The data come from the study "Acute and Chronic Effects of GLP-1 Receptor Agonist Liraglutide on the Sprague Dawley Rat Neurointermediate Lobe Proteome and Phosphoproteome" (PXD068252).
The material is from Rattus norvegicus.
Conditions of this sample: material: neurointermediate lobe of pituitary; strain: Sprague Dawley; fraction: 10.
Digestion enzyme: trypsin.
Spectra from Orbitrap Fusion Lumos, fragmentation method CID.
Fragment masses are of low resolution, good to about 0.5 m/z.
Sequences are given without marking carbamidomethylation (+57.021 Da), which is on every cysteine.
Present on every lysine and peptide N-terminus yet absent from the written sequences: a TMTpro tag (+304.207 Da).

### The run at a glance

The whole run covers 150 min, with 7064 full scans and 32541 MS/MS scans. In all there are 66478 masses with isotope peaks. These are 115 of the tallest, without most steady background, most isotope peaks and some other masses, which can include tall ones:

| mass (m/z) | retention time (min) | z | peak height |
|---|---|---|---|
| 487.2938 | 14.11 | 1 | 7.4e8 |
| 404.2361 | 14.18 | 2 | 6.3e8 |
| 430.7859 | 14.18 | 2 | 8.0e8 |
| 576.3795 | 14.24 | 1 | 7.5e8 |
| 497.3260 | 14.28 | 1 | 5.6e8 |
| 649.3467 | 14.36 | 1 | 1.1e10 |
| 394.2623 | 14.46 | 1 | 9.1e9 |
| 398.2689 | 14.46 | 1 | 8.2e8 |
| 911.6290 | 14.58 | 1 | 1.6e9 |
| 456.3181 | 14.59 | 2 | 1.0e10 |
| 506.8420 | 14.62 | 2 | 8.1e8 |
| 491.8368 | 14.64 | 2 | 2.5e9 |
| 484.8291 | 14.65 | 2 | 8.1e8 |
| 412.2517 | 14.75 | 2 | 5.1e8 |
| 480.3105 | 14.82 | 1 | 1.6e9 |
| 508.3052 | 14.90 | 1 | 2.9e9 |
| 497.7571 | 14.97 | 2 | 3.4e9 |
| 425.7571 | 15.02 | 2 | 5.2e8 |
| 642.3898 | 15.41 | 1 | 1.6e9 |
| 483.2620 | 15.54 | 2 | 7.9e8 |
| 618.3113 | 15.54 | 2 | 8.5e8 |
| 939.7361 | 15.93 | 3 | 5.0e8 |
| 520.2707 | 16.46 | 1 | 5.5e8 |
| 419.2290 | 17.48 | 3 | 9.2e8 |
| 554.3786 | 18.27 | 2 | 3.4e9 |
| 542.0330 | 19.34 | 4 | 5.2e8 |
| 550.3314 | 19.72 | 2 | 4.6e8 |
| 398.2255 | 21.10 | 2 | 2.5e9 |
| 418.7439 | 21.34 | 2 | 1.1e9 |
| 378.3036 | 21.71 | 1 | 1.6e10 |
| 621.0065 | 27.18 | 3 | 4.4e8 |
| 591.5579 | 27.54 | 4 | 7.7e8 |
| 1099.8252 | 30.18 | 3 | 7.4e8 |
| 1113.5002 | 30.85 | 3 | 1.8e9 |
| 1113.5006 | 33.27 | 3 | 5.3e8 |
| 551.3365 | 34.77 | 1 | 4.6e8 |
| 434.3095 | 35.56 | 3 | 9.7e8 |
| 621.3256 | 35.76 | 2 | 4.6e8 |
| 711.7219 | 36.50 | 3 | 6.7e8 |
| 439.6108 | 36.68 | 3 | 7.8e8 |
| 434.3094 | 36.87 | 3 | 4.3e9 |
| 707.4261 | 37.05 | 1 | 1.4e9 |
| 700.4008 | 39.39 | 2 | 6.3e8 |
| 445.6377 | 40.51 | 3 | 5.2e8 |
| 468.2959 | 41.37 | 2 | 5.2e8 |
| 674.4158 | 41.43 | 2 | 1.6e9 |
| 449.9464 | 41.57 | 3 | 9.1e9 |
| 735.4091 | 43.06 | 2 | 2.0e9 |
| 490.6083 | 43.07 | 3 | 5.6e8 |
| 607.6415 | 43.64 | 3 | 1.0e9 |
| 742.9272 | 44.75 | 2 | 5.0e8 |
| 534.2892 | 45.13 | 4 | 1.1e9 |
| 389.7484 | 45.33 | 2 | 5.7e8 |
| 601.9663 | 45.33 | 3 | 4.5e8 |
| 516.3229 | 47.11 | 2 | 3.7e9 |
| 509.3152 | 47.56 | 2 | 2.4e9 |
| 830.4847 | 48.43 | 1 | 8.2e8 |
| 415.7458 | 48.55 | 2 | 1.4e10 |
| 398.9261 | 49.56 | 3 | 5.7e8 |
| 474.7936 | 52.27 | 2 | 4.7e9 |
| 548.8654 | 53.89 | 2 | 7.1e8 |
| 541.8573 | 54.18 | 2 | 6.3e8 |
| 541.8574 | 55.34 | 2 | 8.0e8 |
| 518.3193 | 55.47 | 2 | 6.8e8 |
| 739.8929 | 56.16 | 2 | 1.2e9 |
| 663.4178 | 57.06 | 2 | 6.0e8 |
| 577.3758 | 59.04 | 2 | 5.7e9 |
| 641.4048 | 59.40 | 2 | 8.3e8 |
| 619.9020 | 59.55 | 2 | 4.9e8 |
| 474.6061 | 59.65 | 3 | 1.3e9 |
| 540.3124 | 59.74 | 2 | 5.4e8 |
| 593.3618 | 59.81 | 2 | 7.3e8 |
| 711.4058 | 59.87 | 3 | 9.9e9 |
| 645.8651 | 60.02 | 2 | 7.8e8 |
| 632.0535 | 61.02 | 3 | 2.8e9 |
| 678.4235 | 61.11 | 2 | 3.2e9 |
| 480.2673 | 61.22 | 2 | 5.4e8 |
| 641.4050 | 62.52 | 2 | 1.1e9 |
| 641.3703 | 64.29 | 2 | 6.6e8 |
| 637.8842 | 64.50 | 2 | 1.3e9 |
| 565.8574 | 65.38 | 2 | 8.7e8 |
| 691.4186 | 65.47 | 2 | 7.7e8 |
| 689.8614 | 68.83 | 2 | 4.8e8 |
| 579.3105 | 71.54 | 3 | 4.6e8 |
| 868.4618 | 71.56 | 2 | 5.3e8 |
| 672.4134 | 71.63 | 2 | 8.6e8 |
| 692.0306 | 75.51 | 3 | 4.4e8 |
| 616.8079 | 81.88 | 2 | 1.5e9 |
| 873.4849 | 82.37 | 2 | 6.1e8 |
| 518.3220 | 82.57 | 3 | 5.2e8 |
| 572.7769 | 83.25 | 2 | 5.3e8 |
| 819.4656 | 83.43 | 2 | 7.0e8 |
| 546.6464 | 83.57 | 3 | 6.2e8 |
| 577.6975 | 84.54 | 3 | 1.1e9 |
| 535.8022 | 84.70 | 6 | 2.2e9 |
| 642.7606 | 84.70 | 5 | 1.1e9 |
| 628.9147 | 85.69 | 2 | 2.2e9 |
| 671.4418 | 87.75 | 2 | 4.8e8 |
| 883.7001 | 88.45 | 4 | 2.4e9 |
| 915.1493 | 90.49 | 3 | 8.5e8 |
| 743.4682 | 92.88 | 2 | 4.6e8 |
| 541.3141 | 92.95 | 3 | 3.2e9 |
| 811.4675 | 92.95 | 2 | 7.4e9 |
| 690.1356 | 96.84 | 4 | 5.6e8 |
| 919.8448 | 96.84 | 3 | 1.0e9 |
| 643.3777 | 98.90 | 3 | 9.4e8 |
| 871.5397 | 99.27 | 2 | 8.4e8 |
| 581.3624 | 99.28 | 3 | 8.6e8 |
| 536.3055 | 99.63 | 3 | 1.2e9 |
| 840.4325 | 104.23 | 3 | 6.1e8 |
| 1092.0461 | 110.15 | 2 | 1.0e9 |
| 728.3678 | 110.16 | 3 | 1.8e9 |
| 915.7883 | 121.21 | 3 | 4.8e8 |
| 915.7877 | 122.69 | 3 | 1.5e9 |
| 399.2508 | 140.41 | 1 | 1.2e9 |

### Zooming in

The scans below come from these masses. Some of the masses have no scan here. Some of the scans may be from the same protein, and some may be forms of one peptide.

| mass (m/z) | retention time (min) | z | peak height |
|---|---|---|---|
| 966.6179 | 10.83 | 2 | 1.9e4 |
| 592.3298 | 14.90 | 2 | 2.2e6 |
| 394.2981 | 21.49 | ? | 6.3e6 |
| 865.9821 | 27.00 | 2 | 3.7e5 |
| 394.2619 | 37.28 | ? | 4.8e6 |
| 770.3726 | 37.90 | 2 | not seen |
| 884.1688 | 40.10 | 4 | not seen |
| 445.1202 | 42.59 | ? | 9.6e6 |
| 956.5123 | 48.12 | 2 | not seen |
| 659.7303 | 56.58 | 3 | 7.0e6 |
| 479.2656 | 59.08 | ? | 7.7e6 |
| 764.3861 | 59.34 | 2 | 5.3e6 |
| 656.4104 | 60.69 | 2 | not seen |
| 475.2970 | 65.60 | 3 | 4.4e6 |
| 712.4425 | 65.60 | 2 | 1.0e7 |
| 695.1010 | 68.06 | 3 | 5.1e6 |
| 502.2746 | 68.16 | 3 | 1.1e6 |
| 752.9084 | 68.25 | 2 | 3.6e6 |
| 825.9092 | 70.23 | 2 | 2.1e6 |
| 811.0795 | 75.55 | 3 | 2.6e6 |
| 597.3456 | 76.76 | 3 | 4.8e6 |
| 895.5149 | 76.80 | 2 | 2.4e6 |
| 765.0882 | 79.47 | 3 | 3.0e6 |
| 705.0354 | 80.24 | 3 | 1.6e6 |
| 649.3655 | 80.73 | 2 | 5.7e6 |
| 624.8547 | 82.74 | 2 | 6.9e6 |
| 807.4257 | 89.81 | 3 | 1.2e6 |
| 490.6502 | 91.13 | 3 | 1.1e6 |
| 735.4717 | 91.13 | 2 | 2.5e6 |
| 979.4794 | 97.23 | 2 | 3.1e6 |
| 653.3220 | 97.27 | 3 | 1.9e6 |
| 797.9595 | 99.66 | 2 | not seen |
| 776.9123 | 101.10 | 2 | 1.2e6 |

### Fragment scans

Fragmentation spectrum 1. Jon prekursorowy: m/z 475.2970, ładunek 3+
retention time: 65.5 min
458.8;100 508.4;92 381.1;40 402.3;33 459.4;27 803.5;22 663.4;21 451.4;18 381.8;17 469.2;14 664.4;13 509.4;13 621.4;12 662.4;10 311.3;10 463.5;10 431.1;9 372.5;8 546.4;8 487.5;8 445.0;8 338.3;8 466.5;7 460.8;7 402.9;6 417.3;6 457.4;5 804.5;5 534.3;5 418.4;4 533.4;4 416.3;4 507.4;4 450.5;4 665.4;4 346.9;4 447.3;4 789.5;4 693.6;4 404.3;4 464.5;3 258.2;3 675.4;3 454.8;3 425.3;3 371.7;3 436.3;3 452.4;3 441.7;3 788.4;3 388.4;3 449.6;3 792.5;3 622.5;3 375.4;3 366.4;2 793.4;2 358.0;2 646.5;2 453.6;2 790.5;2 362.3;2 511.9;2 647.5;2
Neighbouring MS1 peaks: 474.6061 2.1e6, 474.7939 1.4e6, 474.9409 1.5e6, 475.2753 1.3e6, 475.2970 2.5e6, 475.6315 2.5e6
Top candidate: LQEQLGK (prob. 0.99)
From: Ribosome-binding protein 1 (Rrbp1, F1M853)
Assignments:
- y3(2+), 311.3
- b4(2+), 402.3
- y1, 451.4
- y1 isotope, 452.4
- b5(2+), 458.8
- y2, 508.4
- y2 isotope, 509.4
- b2, 546.4
- y3, 621.4
- y3 isotope, 622.5
- b3, 675.4
- b4, 803.5
- b4 isotope, 804.5

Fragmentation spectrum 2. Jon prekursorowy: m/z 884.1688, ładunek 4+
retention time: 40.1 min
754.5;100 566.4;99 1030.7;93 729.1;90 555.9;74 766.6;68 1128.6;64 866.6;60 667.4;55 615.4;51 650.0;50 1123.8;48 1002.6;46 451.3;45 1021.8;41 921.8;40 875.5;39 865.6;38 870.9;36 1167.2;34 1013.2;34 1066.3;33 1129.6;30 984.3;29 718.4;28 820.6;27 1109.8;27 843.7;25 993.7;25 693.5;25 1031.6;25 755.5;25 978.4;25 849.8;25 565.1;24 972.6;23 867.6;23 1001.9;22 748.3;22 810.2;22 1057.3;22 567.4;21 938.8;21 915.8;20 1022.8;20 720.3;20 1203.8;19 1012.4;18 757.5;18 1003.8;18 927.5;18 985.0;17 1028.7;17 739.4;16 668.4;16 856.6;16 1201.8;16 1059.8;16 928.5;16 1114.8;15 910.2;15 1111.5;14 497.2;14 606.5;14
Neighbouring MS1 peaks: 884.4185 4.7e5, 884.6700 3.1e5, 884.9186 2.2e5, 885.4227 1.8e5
Top candidate: SSSTSSSTVTSSAGSEQQNQSSSGSESTDK (prob. 0.90)
From: RING1 and YY1 binding protein (LOC120102351, A0ABK0M3Z6)
Assignments:
- y1, 451.3
- y2 or b3, 566.4
- b4 or y3, 667.4
- y4, 754.5
- y4 isotope, 755.5
- b15(2+), 810.2
- b16-H2O(2+), 865.6
- b18(2+), 1002.6
- y17(2+), 1030.7
- b19(2+), 1059.8
- y18(2+), 1066.3
- y19(2+), 1109.8
- b20-H2O(2+) or y8, 1114.8
- b20(2+), 1123.8
- b9, 1128.6
- b9 isotope, 1129.6
- b21(2+), 1167.2
- y21(2+), 1203.8

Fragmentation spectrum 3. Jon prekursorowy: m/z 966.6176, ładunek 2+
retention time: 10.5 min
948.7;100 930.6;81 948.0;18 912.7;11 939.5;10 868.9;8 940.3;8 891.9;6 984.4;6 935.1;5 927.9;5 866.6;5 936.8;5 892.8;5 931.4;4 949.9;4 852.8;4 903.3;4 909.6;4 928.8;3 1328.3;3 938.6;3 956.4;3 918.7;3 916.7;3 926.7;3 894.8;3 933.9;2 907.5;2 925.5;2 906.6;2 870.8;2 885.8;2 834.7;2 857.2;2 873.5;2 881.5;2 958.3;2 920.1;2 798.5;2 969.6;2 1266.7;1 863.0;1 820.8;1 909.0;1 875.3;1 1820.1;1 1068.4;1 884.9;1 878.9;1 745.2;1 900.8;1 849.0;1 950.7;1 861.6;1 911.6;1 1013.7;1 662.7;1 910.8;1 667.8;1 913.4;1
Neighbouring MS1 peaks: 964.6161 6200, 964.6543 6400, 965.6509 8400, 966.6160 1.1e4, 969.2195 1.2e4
Top candidate: no peptide assigned

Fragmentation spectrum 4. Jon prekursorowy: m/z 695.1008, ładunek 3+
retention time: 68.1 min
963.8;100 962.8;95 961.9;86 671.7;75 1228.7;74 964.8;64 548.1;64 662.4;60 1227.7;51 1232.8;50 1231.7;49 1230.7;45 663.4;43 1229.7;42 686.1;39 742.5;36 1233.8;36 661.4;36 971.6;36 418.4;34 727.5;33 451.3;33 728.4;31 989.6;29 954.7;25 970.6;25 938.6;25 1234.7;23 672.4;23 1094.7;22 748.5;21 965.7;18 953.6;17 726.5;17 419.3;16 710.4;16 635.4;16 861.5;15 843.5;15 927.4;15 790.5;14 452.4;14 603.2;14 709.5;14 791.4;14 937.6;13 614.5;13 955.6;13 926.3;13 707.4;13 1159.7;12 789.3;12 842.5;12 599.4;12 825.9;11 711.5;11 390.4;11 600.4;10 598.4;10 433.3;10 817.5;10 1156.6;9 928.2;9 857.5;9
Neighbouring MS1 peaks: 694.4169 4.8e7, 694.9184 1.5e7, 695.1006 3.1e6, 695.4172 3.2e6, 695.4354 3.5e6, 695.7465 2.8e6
Top candidate: QAMLLQPNKK (prob. 0.85)
From: V-type proton ATPase subunit C 1 (Atp6v1c1, Q5FVI6)
Assignments:
- b1, 433.3
- y1, 451.3
- y4(2+), 548.1
- b3, 635.4
- b4, 748.5
- y8(2+), 790.5
- b5-H2O, 843.5
- b5, 861.5
- b6, 989.6
- y4, 1094.7

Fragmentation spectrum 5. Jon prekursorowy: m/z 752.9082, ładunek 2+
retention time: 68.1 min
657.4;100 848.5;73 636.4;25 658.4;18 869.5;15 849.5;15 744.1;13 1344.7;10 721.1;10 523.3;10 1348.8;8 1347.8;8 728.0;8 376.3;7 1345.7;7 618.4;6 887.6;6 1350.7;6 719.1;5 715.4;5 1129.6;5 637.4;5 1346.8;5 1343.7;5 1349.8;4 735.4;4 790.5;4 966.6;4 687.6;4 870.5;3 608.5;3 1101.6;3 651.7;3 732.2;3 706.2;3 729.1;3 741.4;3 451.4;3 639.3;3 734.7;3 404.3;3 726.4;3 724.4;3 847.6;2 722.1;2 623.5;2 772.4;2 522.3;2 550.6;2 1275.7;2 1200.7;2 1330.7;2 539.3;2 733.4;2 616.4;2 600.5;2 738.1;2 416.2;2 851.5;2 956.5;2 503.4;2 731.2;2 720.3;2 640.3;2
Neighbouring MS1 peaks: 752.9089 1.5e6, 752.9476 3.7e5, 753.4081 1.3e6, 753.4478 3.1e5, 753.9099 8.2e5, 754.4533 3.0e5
Top candidate: SFPPPGSADGLR (prob. 0.90)
From: Methylosome subunit pICln (Clns1a, Q04753)
Assignments:
- b2, 539.3
- y6-H2O, 600.5
- a3, 608.5
- b3, 636.4
- b3 isotope, 637.4
- y7-H2O, 657.4
- y7-H2O isotope, 658.4
- b4-H2O, 715.4
- p-H2O(2+), 744.1
- y8, 772.4
- y9-H2O, 851.5
- y9, 869.5
- y9 isotope, 870.5
- b6, 887.6
- b7-H2O, 956.5
- y10, 966.6
- b11, 1330.7

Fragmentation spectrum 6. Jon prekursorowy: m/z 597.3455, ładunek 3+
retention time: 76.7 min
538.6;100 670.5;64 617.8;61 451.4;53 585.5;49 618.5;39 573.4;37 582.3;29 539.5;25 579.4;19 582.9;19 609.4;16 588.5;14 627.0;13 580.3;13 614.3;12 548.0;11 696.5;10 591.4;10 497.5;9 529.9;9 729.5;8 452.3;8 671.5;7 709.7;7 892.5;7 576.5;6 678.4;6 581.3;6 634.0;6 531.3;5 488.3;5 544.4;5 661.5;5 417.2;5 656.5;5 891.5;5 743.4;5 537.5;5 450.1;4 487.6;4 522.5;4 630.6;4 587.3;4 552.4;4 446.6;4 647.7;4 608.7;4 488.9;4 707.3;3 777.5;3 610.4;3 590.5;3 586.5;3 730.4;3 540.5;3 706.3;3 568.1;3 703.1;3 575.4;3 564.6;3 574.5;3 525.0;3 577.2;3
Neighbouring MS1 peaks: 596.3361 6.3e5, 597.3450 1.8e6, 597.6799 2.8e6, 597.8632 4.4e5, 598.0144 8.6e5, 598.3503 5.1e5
Top candidate: DLPVYTTSASK (prob. 0.99)
From: Palmitoyltransferase (Zdhhc20, E9PT74)
Assignments:
- y1, 451.4
- y1 isotope, 452.3
- b6(2+), 497.5
- y7(2+), 531.3
- y2, 538.6
- y2 isotope, 539.5
- b7(2+), 548.0
- b8-H2O(2+), 582.3
- y3, 609.4
- y3 isotope, 610.4
- b9-H2O(2+), 617.8
- b9(2+), 627.0
- b10(2+), 670.5
- y4-H2O, 678.4
- y4, 696.5
- b4, 729.5
- b4 isotope, 730.4
- b5, 892.5

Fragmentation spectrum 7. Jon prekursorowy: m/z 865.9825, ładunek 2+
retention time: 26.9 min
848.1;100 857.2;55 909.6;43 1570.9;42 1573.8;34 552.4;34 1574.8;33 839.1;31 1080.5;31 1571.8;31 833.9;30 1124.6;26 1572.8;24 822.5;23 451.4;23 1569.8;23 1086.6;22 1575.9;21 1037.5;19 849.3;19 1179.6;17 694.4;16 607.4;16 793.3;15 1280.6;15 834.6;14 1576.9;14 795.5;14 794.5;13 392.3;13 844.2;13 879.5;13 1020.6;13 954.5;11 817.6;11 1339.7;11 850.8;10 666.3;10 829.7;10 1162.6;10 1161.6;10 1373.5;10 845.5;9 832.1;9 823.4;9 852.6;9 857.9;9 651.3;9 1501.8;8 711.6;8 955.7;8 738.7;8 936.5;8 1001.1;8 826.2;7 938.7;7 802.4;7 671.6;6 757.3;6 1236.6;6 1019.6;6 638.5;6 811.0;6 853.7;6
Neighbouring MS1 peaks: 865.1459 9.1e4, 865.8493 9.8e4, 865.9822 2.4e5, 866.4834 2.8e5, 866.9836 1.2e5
Top candidate: SSQSQGGGSVTK (prob. 0.99)
From: Prelamin-A/C (Lmna, P48679)
Assignments:
- b1, 392.3
- y1, 451.4
- y2, 552.4
- b3, 607.4
- b4, 694.4
- y4, 738.7
- y5, 795.5
- b5, 822.5
- b5 isotope, 823.4
- y6, 852.6
- y6 isotope, 853.7
- p-H2O(2+), 857.2
- b6, 879.5
- y7, 909.6
- b7, 936.5
- y8-H2O, 1019.6
- y8-NH3, 1020.6
- y8, 1037.5
- b9, 1080.5
- y9, 1124.6
- b10-H2O, 1161.6
- b10-NH3, 1162.6
- b10, 1179.6
- b11, 1280.6
- y11, 1339.7

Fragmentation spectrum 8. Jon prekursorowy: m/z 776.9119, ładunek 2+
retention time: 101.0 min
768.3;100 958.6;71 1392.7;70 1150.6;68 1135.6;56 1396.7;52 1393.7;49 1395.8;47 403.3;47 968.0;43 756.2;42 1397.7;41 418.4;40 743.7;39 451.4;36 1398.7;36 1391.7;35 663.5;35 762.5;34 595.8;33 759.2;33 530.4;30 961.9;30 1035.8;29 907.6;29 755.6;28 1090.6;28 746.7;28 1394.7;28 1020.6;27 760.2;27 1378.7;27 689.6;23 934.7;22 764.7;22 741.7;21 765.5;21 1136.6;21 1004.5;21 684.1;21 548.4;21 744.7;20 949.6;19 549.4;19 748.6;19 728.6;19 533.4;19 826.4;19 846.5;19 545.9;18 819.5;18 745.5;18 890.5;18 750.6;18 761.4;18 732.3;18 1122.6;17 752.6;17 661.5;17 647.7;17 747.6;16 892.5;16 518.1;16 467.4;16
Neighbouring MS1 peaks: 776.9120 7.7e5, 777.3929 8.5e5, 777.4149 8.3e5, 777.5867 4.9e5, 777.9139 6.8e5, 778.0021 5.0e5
Top candidate: LMNLMQDVER (prob. 0.99)
From: procollagen galactosyltransferase (Colgalt1, A6K9X0)
Assignments:
- y3, 403.3
- b1, 418.4
- b2, 549.4
- b3, 663.5
- a4, 748.6
- p-H2O(2+), 768.3
- y7, 890.5
- b5, 907.6
- y8, 1004.5
- b6, 1035.8
- y9, 1135.6
- y9 isotope, 1136.6
- b7, 1150.6
- b9, 1378.7

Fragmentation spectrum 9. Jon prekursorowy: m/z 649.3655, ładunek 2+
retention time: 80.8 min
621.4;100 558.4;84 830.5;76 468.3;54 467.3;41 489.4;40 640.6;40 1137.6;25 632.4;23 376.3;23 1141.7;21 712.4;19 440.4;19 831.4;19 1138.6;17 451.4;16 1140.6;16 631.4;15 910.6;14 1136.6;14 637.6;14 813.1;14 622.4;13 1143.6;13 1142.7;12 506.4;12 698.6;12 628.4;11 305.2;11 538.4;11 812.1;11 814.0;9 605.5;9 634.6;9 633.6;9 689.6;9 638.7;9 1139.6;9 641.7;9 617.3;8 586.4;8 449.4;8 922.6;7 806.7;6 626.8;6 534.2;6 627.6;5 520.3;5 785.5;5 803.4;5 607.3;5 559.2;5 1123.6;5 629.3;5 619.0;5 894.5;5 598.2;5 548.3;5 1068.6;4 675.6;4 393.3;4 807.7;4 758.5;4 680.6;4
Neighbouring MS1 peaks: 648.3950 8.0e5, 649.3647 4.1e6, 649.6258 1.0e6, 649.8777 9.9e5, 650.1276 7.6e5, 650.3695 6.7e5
Top candidate: YPFPLSNR (prob. 0.95)
From: Phosphatidylcholine transfer protein (Pctp, P53809)
Assignments:
- y3, 376.3
- a1, 440.4
- b1, 468.3
- y4, 489.4
- b2-NH3, 548.3
- y5, 586.4
- p-H2O(2+), 640.6
- b3, 712.4
- y7, 830.5
- y7 isotope, 831.4
- a5, 894.5
- b5, 922.6
- b7, 1123.6

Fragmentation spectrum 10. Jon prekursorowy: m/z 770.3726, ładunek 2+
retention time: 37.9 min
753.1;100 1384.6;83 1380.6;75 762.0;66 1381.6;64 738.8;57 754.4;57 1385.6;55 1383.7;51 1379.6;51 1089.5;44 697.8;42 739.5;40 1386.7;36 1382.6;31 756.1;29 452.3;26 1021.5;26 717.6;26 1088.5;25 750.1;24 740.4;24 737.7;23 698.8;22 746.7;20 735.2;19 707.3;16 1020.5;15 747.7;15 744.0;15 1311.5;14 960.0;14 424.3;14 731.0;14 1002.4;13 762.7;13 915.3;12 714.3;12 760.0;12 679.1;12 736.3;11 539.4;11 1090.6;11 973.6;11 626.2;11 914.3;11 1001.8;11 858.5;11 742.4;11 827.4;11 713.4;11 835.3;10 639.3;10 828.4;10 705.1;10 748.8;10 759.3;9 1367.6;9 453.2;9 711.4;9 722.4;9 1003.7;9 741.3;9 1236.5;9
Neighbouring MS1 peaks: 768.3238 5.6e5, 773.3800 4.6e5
Top candidate: FSSSSGYGGGSSR (prob. 0.90)
From: Keratin, type I cytoskeletal 9 (KRT9, P35527, Homo sapiens) (or a close relative), a common contaminant
Assignments:
- a1, 424.3
- b1, 452.3
- b1 isotope, 453.2
- b2, 539.4
- b3, 626.2
- b4, 713.4
- y8-H2O, 722.4
- y9, 827.4
- y10, 914.3
- b7-H2O, 1002.4
- b7, 1020.5
- y12, 1088.5

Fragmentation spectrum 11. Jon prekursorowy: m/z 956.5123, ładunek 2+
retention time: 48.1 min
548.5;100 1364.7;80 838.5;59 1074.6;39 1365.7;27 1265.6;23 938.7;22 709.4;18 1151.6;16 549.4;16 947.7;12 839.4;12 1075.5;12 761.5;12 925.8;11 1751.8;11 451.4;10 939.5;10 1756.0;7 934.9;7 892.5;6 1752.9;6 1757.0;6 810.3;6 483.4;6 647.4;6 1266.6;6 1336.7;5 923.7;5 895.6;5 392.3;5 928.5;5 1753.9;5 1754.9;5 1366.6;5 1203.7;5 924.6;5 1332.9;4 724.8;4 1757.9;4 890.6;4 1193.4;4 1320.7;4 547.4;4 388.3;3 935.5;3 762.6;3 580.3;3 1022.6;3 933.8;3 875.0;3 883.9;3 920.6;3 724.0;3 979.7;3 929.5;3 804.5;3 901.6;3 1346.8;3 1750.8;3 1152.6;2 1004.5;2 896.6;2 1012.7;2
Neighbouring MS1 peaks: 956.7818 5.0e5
Top candidate: SSTEEPSENVPK (prob. 0.99)
From: Rab proteins geranylgeranyltransferase component A 1 (Chm, P37727)
Assignments:
- b1, 392.3
- y1, 451.4
- y2, 548.5
- y2 isotope, 549.4
- b3, 580.3
- y3, 647.4
- b4, 709.4
- y4, 761.5
- y4 isotope, 762.6
- b5, 838.5
- b5 isotope, 839.4
- y5, 890.6
- b6, 935.5
- p-H2O(2+), 947.7
- b7-H2O, 1004.5
- b7, 1022.6
- y7, 1074.6
- y7 isotope, 1075.5
- b8, 1151.6
- b8 isotope, 1152.6
- y8, 1203.7
- b9, 1265.6
- b9 isotope, 1266.6
- y9, 1332.9
- a10, 1336.7
- b10, 1364.7
- b10 isotope, 1365.7

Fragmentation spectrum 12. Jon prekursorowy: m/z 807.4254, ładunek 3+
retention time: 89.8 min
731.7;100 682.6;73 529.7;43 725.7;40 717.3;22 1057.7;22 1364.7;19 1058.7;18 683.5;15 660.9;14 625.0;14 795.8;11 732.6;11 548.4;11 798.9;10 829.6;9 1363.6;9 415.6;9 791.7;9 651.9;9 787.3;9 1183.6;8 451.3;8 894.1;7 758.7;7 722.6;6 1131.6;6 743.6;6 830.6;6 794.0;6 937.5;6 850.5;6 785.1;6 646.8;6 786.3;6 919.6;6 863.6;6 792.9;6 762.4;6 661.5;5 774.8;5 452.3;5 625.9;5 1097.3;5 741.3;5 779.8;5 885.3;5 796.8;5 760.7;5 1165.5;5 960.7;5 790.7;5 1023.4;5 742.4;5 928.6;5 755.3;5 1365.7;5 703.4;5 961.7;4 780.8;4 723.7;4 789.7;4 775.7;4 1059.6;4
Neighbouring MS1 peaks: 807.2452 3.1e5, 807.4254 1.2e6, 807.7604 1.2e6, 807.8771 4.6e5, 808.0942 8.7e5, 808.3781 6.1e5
Top candidate: WLHCMTDDPPTTKPL (prob. 0.99)
From: NADH dehydrogenase [ubiquinone] 1 alpha subcomplex subunit 12 (Ndufa12, F1LXA0)
Assignments:
- b4(2+), 451.3
- y7(2+), 529.7
- b7(2+), 625.0
- y3, 661.5
- b8(2+), 682.6
- b13(3+), 731.7
- y11(2+), 760.7
- y4, 762.4
- y5, 863.6
- y6, 960.7
- y7, 1057.7
- y7 isotope, 1058.7
- b8, 1363.6

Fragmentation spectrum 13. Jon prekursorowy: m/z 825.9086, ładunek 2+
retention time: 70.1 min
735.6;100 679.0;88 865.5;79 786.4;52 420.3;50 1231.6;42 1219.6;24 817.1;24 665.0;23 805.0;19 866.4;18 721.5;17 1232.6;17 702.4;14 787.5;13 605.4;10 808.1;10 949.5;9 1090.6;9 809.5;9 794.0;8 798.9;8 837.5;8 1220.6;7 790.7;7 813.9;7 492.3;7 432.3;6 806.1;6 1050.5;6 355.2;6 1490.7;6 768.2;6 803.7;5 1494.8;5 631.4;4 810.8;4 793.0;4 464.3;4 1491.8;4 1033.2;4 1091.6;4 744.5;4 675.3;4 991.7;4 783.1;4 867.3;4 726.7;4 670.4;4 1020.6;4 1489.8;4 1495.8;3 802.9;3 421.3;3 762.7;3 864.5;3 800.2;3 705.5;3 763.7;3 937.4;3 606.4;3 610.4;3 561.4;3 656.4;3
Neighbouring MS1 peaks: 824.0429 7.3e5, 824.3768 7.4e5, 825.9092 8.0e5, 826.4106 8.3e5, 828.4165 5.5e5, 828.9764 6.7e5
Top candidate: DPNAYPQEHLY (prob. 0.99)
From: Methylosome subunit pICln (Clns1a, Q04753)
Assignments:
- b1, 420.3
- b1 isotope, 421.3
- y3, 432.3
- y4, 561.4
- b3, 631.4
- b9(2+), 679.0
- b4, 702.4
- b10(2+), 735.6
- y6, 786.4
- y6 isotope, 787.5
- p-H2O(2+), 817.1
- a5, 837.5
- b5, 865.5
- b5 isotope, 866.4
- y7, 949.5
- y8, 1020.6
- b7, 1090.6
- b7 isotope, 1091.6
- b8, 1219.6
- b8 isotope, 1220.6
- y10, 1231.6
- y10 isotope, 1232.6

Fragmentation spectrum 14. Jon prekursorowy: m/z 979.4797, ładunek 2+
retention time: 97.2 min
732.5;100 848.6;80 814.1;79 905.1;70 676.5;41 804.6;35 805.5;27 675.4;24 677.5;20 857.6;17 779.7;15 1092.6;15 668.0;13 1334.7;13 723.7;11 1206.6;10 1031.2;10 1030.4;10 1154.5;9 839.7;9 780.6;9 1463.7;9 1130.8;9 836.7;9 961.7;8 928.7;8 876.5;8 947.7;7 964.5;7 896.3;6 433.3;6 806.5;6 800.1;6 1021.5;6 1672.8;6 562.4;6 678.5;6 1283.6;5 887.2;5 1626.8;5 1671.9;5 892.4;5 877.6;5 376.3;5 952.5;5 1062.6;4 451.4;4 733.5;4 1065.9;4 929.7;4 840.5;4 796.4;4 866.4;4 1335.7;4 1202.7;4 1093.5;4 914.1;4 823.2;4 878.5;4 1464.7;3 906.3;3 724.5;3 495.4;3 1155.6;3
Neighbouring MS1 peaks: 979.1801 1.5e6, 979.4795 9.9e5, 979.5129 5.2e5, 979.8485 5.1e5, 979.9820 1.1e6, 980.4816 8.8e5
Top candidate: QEIECQNQEYSLL (prob. 0.99)
From: Keratin, type I cytoskeletal 9 (KRT9, P35527, Homo sapiens) (or a close relative), a common contaminant
Assignments:
- b1, 433.3
- y4, 495.4
- b2, 562.4
- b3, 675.4
- b4, 804.6
- y7, 866.4
- b5, 964.5
- b6, 1092.6
- b6 isotope, 1093.5
- y9, 1154.5
- y9 isotope, 1155.6
- b7, 1206.6
- y10, 1283.6
- b8, 1334.7
- b8 isotope, 1335.7
- b9, 1463.7
- b9 isotope, 1464.7
- b10, 1626.8

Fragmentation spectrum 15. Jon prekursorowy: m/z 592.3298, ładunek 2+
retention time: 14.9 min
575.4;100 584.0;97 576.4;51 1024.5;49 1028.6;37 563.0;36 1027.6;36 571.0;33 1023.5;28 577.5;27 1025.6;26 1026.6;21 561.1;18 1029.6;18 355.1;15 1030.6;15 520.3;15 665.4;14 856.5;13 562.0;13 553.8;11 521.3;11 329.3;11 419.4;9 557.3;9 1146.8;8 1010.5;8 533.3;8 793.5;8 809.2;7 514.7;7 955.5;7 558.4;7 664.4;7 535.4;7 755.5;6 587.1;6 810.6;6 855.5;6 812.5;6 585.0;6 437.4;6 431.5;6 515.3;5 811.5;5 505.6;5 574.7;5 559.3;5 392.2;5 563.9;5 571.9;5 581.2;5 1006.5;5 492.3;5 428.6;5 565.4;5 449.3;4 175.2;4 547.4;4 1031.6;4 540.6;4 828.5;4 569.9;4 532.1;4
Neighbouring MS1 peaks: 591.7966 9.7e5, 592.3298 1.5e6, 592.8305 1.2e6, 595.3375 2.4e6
Top candidate: SGAPHTPGR (prob. 0.90)
From: Cell death-inducing p53-target protein 1 (Cdip1, Q5U2U6)
Assignments:
- y1, 175.2
- y3, 329.3
- b1, 392.2
- b2, 449.3
- a3, 492.3
- b3, 520.3
- y6, 664.4
- b6, 855.5

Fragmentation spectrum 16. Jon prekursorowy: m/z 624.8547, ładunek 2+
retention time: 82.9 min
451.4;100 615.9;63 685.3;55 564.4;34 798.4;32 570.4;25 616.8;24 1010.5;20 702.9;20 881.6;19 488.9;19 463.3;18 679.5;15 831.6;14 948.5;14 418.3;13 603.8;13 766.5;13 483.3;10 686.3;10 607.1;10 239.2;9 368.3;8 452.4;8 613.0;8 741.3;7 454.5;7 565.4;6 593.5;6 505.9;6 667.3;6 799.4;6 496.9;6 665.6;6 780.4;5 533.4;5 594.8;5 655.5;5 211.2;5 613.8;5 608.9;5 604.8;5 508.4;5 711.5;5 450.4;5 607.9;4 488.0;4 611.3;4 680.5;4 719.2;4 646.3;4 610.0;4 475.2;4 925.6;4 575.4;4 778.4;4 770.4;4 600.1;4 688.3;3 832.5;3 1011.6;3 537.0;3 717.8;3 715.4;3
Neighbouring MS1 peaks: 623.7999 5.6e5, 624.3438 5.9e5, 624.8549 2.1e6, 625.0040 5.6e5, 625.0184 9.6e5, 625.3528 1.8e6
Top candidate: unassigned

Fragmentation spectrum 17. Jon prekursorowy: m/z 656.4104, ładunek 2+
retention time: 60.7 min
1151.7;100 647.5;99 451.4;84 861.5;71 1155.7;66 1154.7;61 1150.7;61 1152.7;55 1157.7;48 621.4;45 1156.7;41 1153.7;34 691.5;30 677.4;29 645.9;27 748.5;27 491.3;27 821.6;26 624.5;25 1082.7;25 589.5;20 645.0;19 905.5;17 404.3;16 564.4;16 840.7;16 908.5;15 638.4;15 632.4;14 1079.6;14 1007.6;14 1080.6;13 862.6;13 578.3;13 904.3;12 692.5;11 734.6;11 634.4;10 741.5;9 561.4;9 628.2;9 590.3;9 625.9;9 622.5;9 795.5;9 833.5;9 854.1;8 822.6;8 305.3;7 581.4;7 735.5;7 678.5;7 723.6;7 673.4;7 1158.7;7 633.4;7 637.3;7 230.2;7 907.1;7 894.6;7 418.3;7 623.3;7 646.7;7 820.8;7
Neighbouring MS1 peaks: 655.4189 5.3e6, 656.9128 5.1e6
Top candidate: GESLGIK (prob. 0.95)
From: Cysteine and glycine-rich protein 1 (Csrp1, P47875)
Assignments:
- y1, 451.4
- b2, 491.3
- y2, 564.4
- b3, 578.3
- y3, 621.4
- y3 isotope, 622.5
- p-H2O(2+), 647.5
- b4-H2O, 673.4
- b4, 691.5
- b4 isotope, 692.5
- y4, 734.6
- b5, 748.5
- y5, 821.6
- y5 isotope, 822.6
- a6, 833.5
- b6, 861.5
- b6 isotope, 862.6

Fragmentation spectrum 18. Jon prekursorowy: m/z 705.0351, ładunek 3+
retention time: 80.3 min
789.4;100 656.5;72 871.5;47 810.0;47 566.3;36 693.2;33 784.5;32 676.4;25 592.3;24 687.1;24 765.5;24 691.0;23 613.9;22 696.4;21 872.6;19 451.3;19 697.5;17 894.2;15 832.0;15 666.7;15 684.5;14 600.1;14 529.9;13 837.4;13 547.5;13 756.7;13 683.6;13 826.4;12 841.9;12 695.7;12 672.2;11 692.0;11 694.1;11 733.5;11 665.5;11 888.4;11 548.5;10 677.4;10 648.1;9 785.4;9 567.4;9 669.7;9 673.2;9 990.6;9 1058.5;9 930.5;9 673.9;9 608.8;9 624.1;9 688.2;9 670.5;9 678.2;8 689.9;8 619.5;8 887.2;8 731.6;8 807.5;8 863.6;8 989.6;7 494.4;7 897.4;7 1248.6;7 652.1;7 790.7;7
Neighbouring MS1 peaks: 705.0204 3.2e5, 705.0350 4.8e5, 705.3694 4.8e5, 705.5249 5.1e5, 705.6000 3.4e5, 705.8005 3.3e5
Top candidate: GYGYGQGAGTLSMDK (prob. 0.99)
From: Cysteine and glycine-rich protein 1 (Csrp1, P47875)
Assignments:
- y1, 451.3
- b7(2+), 494.4
- b8(2+), 529.9
- y2, 566.3
- y2 isotope, 567.4
- y9(2+), 592.3
- b10(2+), 608.8
- y10(2+), 656.5
- b11(2+), 665.5
- b13-H2O(2+), 765.5
- y4, 784.5
- y4 isotope, 785.4
- b14(2+), 832.0
- y5, 897.4
- b6, 930.5
- b8, 1058.5

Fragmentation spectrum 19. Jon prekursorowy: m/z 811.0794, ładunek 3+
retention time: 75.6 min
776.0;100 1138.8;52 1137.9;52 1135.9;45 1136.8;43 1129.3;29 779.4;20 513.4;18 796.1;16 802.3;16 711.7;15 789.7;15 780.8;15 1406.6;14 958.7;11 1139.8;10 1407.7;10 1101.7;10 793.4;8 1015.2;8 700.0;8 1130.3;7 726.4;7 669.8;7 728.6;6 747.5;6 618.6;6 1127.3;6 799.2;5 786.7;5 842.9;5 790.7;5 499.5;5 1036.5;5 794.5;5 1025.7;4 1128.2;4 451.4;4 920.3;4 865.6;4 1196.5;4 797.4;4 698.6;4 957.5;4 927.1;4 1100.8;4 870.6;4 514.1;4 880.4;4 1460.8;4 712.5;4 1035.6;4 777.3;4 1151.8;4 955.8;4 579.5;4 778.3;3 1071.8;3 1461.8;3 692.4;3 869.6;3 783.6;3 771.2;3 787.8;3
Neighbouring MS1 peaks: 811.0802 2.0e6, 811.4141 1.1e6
Top candidate: GCAKPLCCECALLDR (prob. 0.90)
From: PML nuclear body scaffold (Pml, F1M589)
Assignments:
- b4(2+), 513.4
- b7(2+), 698.6
- y6, 747.5
- b9(2+), 842.9
- b11(2+), 958.7
- b12(2+), 1015.2
- b4, 1025.7
- y14(2+), 1035.6
- y8, 1036.5
- b14(2+), 1129.3
- y9, 1196.5
- y11, 1406.6
- y11 isotope, 1407.7

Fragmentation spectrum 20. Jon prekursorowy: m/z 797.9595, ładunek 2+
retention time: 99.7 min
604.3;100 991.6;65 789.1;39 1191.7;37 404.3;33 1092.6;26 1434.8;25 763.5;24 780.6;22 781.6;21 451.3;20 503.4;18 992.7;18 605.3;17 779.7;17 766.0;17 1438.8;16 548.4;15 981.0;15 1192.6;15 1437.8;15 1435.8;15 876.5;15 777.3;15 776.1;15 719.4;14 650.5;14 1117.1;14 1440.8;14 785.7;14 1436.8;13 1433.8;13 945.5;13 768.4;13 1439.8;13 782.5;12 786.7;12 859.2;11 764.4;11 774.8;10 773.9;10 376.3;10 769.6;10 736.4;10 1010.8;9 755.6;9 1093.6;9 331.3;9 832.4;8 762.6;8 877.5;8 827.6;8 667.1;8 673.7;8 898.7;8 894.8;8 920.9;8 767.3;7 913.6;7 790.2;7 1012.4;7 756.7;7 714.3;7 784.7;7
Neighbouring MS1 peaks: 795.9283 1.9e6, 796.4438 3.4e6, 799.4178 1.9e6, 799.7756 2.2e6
Top candidate: VVFLIDGSEGVR (prob. 0.99)
From: Collagen alpha-3(VI) chain (Col6a3, A0A8I6AHL9)
Assignments:
- y3, 331.3
- a1, 376.3
- b1, 404.3
- b2, 503.4
- y6, 604.3
- y6 isotope, 605.3
- b3, 650.5
- y7, 719.4
- b4, 763.5
- b4 isotope, 764.4
- p-H2O(2+), 789.1
- y8, 832.4
- b5, 876.5
- b5 isotope, 877.5
- y9, 945.5
- b6, 991.6
- b6 isotope, 992.7
- y10, 1092.6
- y10 isotope, 1093.6
- y11, 1191.7
- y11 isotope, 1192.6

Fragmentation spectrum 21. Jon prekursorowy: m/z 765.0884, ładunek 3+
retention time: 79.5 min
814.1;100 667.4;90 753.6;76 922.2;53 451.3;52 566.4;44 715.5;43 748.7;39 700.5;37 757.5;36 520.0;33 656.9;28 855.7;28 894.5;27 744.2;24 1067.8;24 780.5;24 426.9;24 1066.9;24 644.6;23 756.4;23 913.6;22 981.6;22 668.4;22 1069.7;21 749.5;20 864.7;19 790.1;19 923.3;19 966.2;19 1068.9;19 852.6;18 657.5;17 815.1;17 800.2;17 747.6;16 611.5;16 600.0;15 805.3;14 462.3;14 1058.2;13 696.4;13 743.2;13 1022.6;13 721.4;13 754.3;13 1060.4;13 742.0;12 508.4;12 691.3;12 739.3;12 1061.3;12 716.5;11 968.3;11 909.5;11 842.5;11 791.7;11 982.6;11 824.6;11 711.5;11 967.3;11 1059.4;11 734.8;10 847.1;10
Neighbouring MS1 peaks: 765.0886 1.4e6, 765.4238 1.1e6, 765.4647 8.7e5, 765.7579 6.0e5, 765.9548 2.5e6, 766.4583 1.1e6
Top candidate: LLLAHADCNSNLTDK (prob. 0.99)
From: KN motif and ankyrin repeat domains 4 (Kank4, D4A6X3)
Assignments:
- b5(2+), 426.9
- y1, 451.3
- b6(2+), 462.3
- b7(2+), 520.0
- y2, 566.4
- b8(2+), 600.0
- b3, 644.6
- b9(2+), 656.9
- y3, 667.4
- y3 isotope, 668.4
- b10(2+), 700.5
- b4, 715.5
- b4 isotope, 716.5
- y10(2+), 721.4
- b11(2+), 757.5
- y4, 780.5
- y11(2+), 790.1
- b12(2+), 814.1
- a5, 824.6
- b5, 852.6
- b13(2+), 864.7
- y5, 894.5
- b14(2+), 922.2
- y6, 981.6
- y6 isotope, 982.6

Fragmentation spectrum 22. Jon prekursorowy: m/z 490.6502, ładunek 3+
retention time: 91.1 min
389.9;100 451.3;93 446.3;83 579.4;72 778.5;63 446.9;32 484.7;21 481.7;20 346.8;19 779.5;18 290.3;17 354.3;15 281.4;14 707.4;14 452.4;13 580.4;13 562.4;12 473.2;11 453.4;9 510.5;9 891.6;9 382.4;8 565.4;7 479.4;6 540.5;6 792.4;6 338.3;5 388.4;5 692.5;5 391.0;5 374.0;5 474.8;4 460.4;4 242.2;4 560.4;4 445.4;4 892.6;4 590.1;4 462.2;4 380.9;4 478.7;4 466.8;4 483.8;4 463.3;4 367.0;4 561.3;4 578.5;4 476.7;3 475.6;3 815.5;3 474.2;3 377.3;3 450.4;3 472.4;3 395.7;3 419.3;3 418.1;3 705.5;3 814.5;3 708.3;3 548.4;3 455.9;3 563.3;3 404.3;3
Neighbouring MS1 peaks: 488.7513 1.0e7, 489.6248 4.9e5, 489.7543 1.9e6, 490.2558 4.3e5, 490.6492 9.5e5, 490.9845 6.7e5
Top candidate: AALFALQK (prob. 0.99)
From: Methionine synthase (Mtr, Q9Z2Q4)
Assignments:
- y2(2+), 290.3
- y3(2+), 346.8
- b4(2+), 354.3
- y4(2+), 382.4
- b5(2+), 389.9
- a2, 419.3
- b6(2+), 446.3
- y1, 451.3
- y1 isotope, 452.4
- y5(2+), 455.9
- p-H2O(3+), 484.7
- b7(2+), 510.5
- b3, 560.4
- y2-NH3, 562.4
- y2-NH3 isotope, 563.3
- y2, 579.4
- y2 isotope, 580.4
- y3, 692.5
- b4, 707.4
- b4 isotope, 708.3
- b5, 778.5
- b5 isotope, 779.5
- b6, 891.6
- b6 isotope, 892.6

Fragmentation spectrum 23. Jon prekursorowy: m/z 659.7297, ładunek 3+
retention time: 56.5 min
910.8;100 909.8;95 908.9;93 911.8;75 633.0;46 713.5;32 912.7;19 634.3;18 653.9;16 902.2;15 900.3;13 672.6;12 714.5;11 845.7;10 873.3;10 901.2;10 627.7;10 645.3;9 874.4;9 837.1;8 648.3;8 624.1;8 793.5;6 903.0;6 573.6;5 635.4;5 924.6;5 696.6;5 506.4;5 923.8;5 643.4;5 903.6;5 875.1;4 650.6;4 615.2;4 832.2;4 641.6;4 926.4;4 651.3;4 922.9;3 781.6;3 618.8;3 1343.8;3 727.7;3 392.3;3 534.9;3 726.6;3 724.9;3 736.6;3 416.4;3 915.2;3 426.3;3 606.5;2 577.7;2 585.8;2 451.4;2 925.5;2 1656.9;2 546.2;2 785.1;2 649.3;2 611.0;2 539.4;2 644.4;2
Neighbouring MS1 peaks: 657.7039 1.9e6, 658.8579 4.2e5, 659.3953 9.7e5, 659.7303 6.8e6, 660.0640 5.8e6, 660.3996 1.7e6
Top candidate: SNQPTKPSLQLR (prob. 0.99)
From: Collagen alpha-3(VI) chain (Col6a3, A0A8I6AHL9)
Assignments:
- b1, 392.3
- b2, 506.4
- y7(2+), 573.6
- b6(2+), 633.0
- b3, 634.3
- b3 isotope, 635.4
- p-H2O(3+), 653.9
- y9(2+) or b7-H2O(2+), 672.6
- y6, 713.5
- y6 isotope, 714.5
- b8(2+), 724.9
- y10(2+), 736.6
- b9(2+), 781.6
- y11(2+), 793.5
- b5, 832.2
- b10(2+), 845.7
- b11(2+), 902.2

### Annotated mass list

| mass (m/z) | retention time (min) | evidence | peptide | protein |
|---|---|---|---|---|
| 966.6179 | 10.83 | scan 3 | not assigned | - |
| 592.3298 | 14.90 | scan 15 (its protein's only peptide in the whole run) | SGAPHTPGR | Cdip1 (rests on one peptide) |
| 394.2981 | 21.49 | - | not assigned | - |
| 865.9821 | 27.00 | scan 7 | SSQSQGGGSVTK | Lmna |
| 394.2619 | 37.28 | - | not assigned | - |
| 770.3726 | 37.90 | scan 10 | FSSSSGYGGGSSR | KRT9 of Homo sapiens (or a close relative), a contaminant |
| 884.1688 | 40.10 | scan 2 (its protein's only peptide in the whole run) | SSSTSSSTVTSSAGSEQQNQSSSGSESTDK | RING1 and YY1 binding protein (A0ABK0M3Z6) (rests on one peptide) |
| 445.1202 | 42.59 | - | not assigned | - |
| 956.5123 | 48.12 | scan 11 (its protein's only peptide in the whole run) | SSTEEPSENVPK | Chm (rests on one peptide) |
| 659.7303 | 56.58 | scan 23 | SNQPTKPSLQLR | Col6a3 |
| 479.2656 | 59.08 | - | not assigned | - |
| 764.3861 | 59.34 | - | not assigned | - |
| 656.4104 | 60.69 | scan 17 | GESLGIK | Csrp1 |
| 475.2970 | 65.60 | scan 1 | LQEQLGK | Rrbp1 |
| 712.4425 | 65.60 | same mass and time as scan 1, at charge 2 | LQEQLGK | Rrbp1 |
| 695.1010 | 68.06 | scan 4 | QAMLLQPNKK | Atp6v1c1 |
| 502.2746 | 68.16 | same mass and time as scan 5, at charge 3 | SFPPPGSADGLR | Clns1a |
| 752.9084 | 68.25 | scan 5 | SFPPPGSADGLR | Clns1a |
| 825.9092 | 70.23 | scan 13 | DPNAYPQEHLY | Clns1a |
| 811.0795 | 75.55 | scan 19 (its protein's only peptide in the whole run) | GCAKPLCCECALLDR | Pml (rests on one peptide) |
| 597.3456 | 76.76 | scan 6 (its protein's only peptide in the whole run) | DLPVYTTSASK | Zdhhc20 (rests on one peptide) |
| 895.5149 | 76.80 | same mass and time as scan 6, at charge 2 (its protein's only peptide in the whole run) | DLPVYTTSASK | Zdhhc20 (rests on one peptide) |
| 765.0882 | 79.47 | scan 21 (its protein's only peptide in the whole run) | LLLAHADCNSNLTDK | Kank4 (rests on one peptide) |
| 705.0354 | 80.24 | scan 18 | GYGYGQGAGTLSMDK | Csrp1 |
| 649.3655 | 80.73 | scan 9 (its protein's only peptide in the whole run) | YPFPLSNR | Pctp (rests on one peptide) |
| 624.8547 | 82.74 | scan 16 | not assigned | - |
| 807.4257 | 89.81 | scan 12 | WLHCMTDDPPTTKPL | Ndufa12 |
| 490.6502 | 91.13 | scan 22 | AALFALQK | Mtr |
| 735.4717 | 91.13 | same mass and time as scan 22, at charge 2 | AALFALQK | Mtr |
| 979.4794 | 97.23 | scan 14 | QEIECQNQEYSLL | KRT9 of Homo sapiens (or a close relative), a contaminant |
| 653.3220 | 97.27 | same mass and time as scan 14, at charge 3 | QEIECQNQEYSLL | KRT9 of Homo sapiens (or a close relative), a contaminant |
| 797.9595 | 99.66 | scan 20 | VVFLIDGSEGVR | Col6a3 |
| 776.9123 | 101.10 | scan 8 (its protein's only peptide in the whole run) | LMNLMQDVER | Colgalt1 (rests on one peptide) |

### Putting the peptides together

- Scans 5 and 13: 2 peptides of Methylosome subunit pICln (Clns1a, Q04753). These scans cover residues 6-17 and 69-79 of its 236 residues.
- Scans 10 and 14: 2 peptides of Keratin, type I cytoskeletal 9 (KRT9, P35527, Homo sapiens), a common contaminant. These scans cover residues 47-59 and 428-440 of its 623 residues.
- Scans 17 and 18: 2 peptides of Cysteine and glycine-rich protein 1 (Csrp1, P47875). These scans cover residues 70-91 of its 193 residues.
- Scans 20 and 23: 2 peptides of Collagen alpha-3(VI) chain (Col6a3, A0A8I6AHL9). These scans cover residues 1028-1039 and 2513-2524 of its 3316 residues.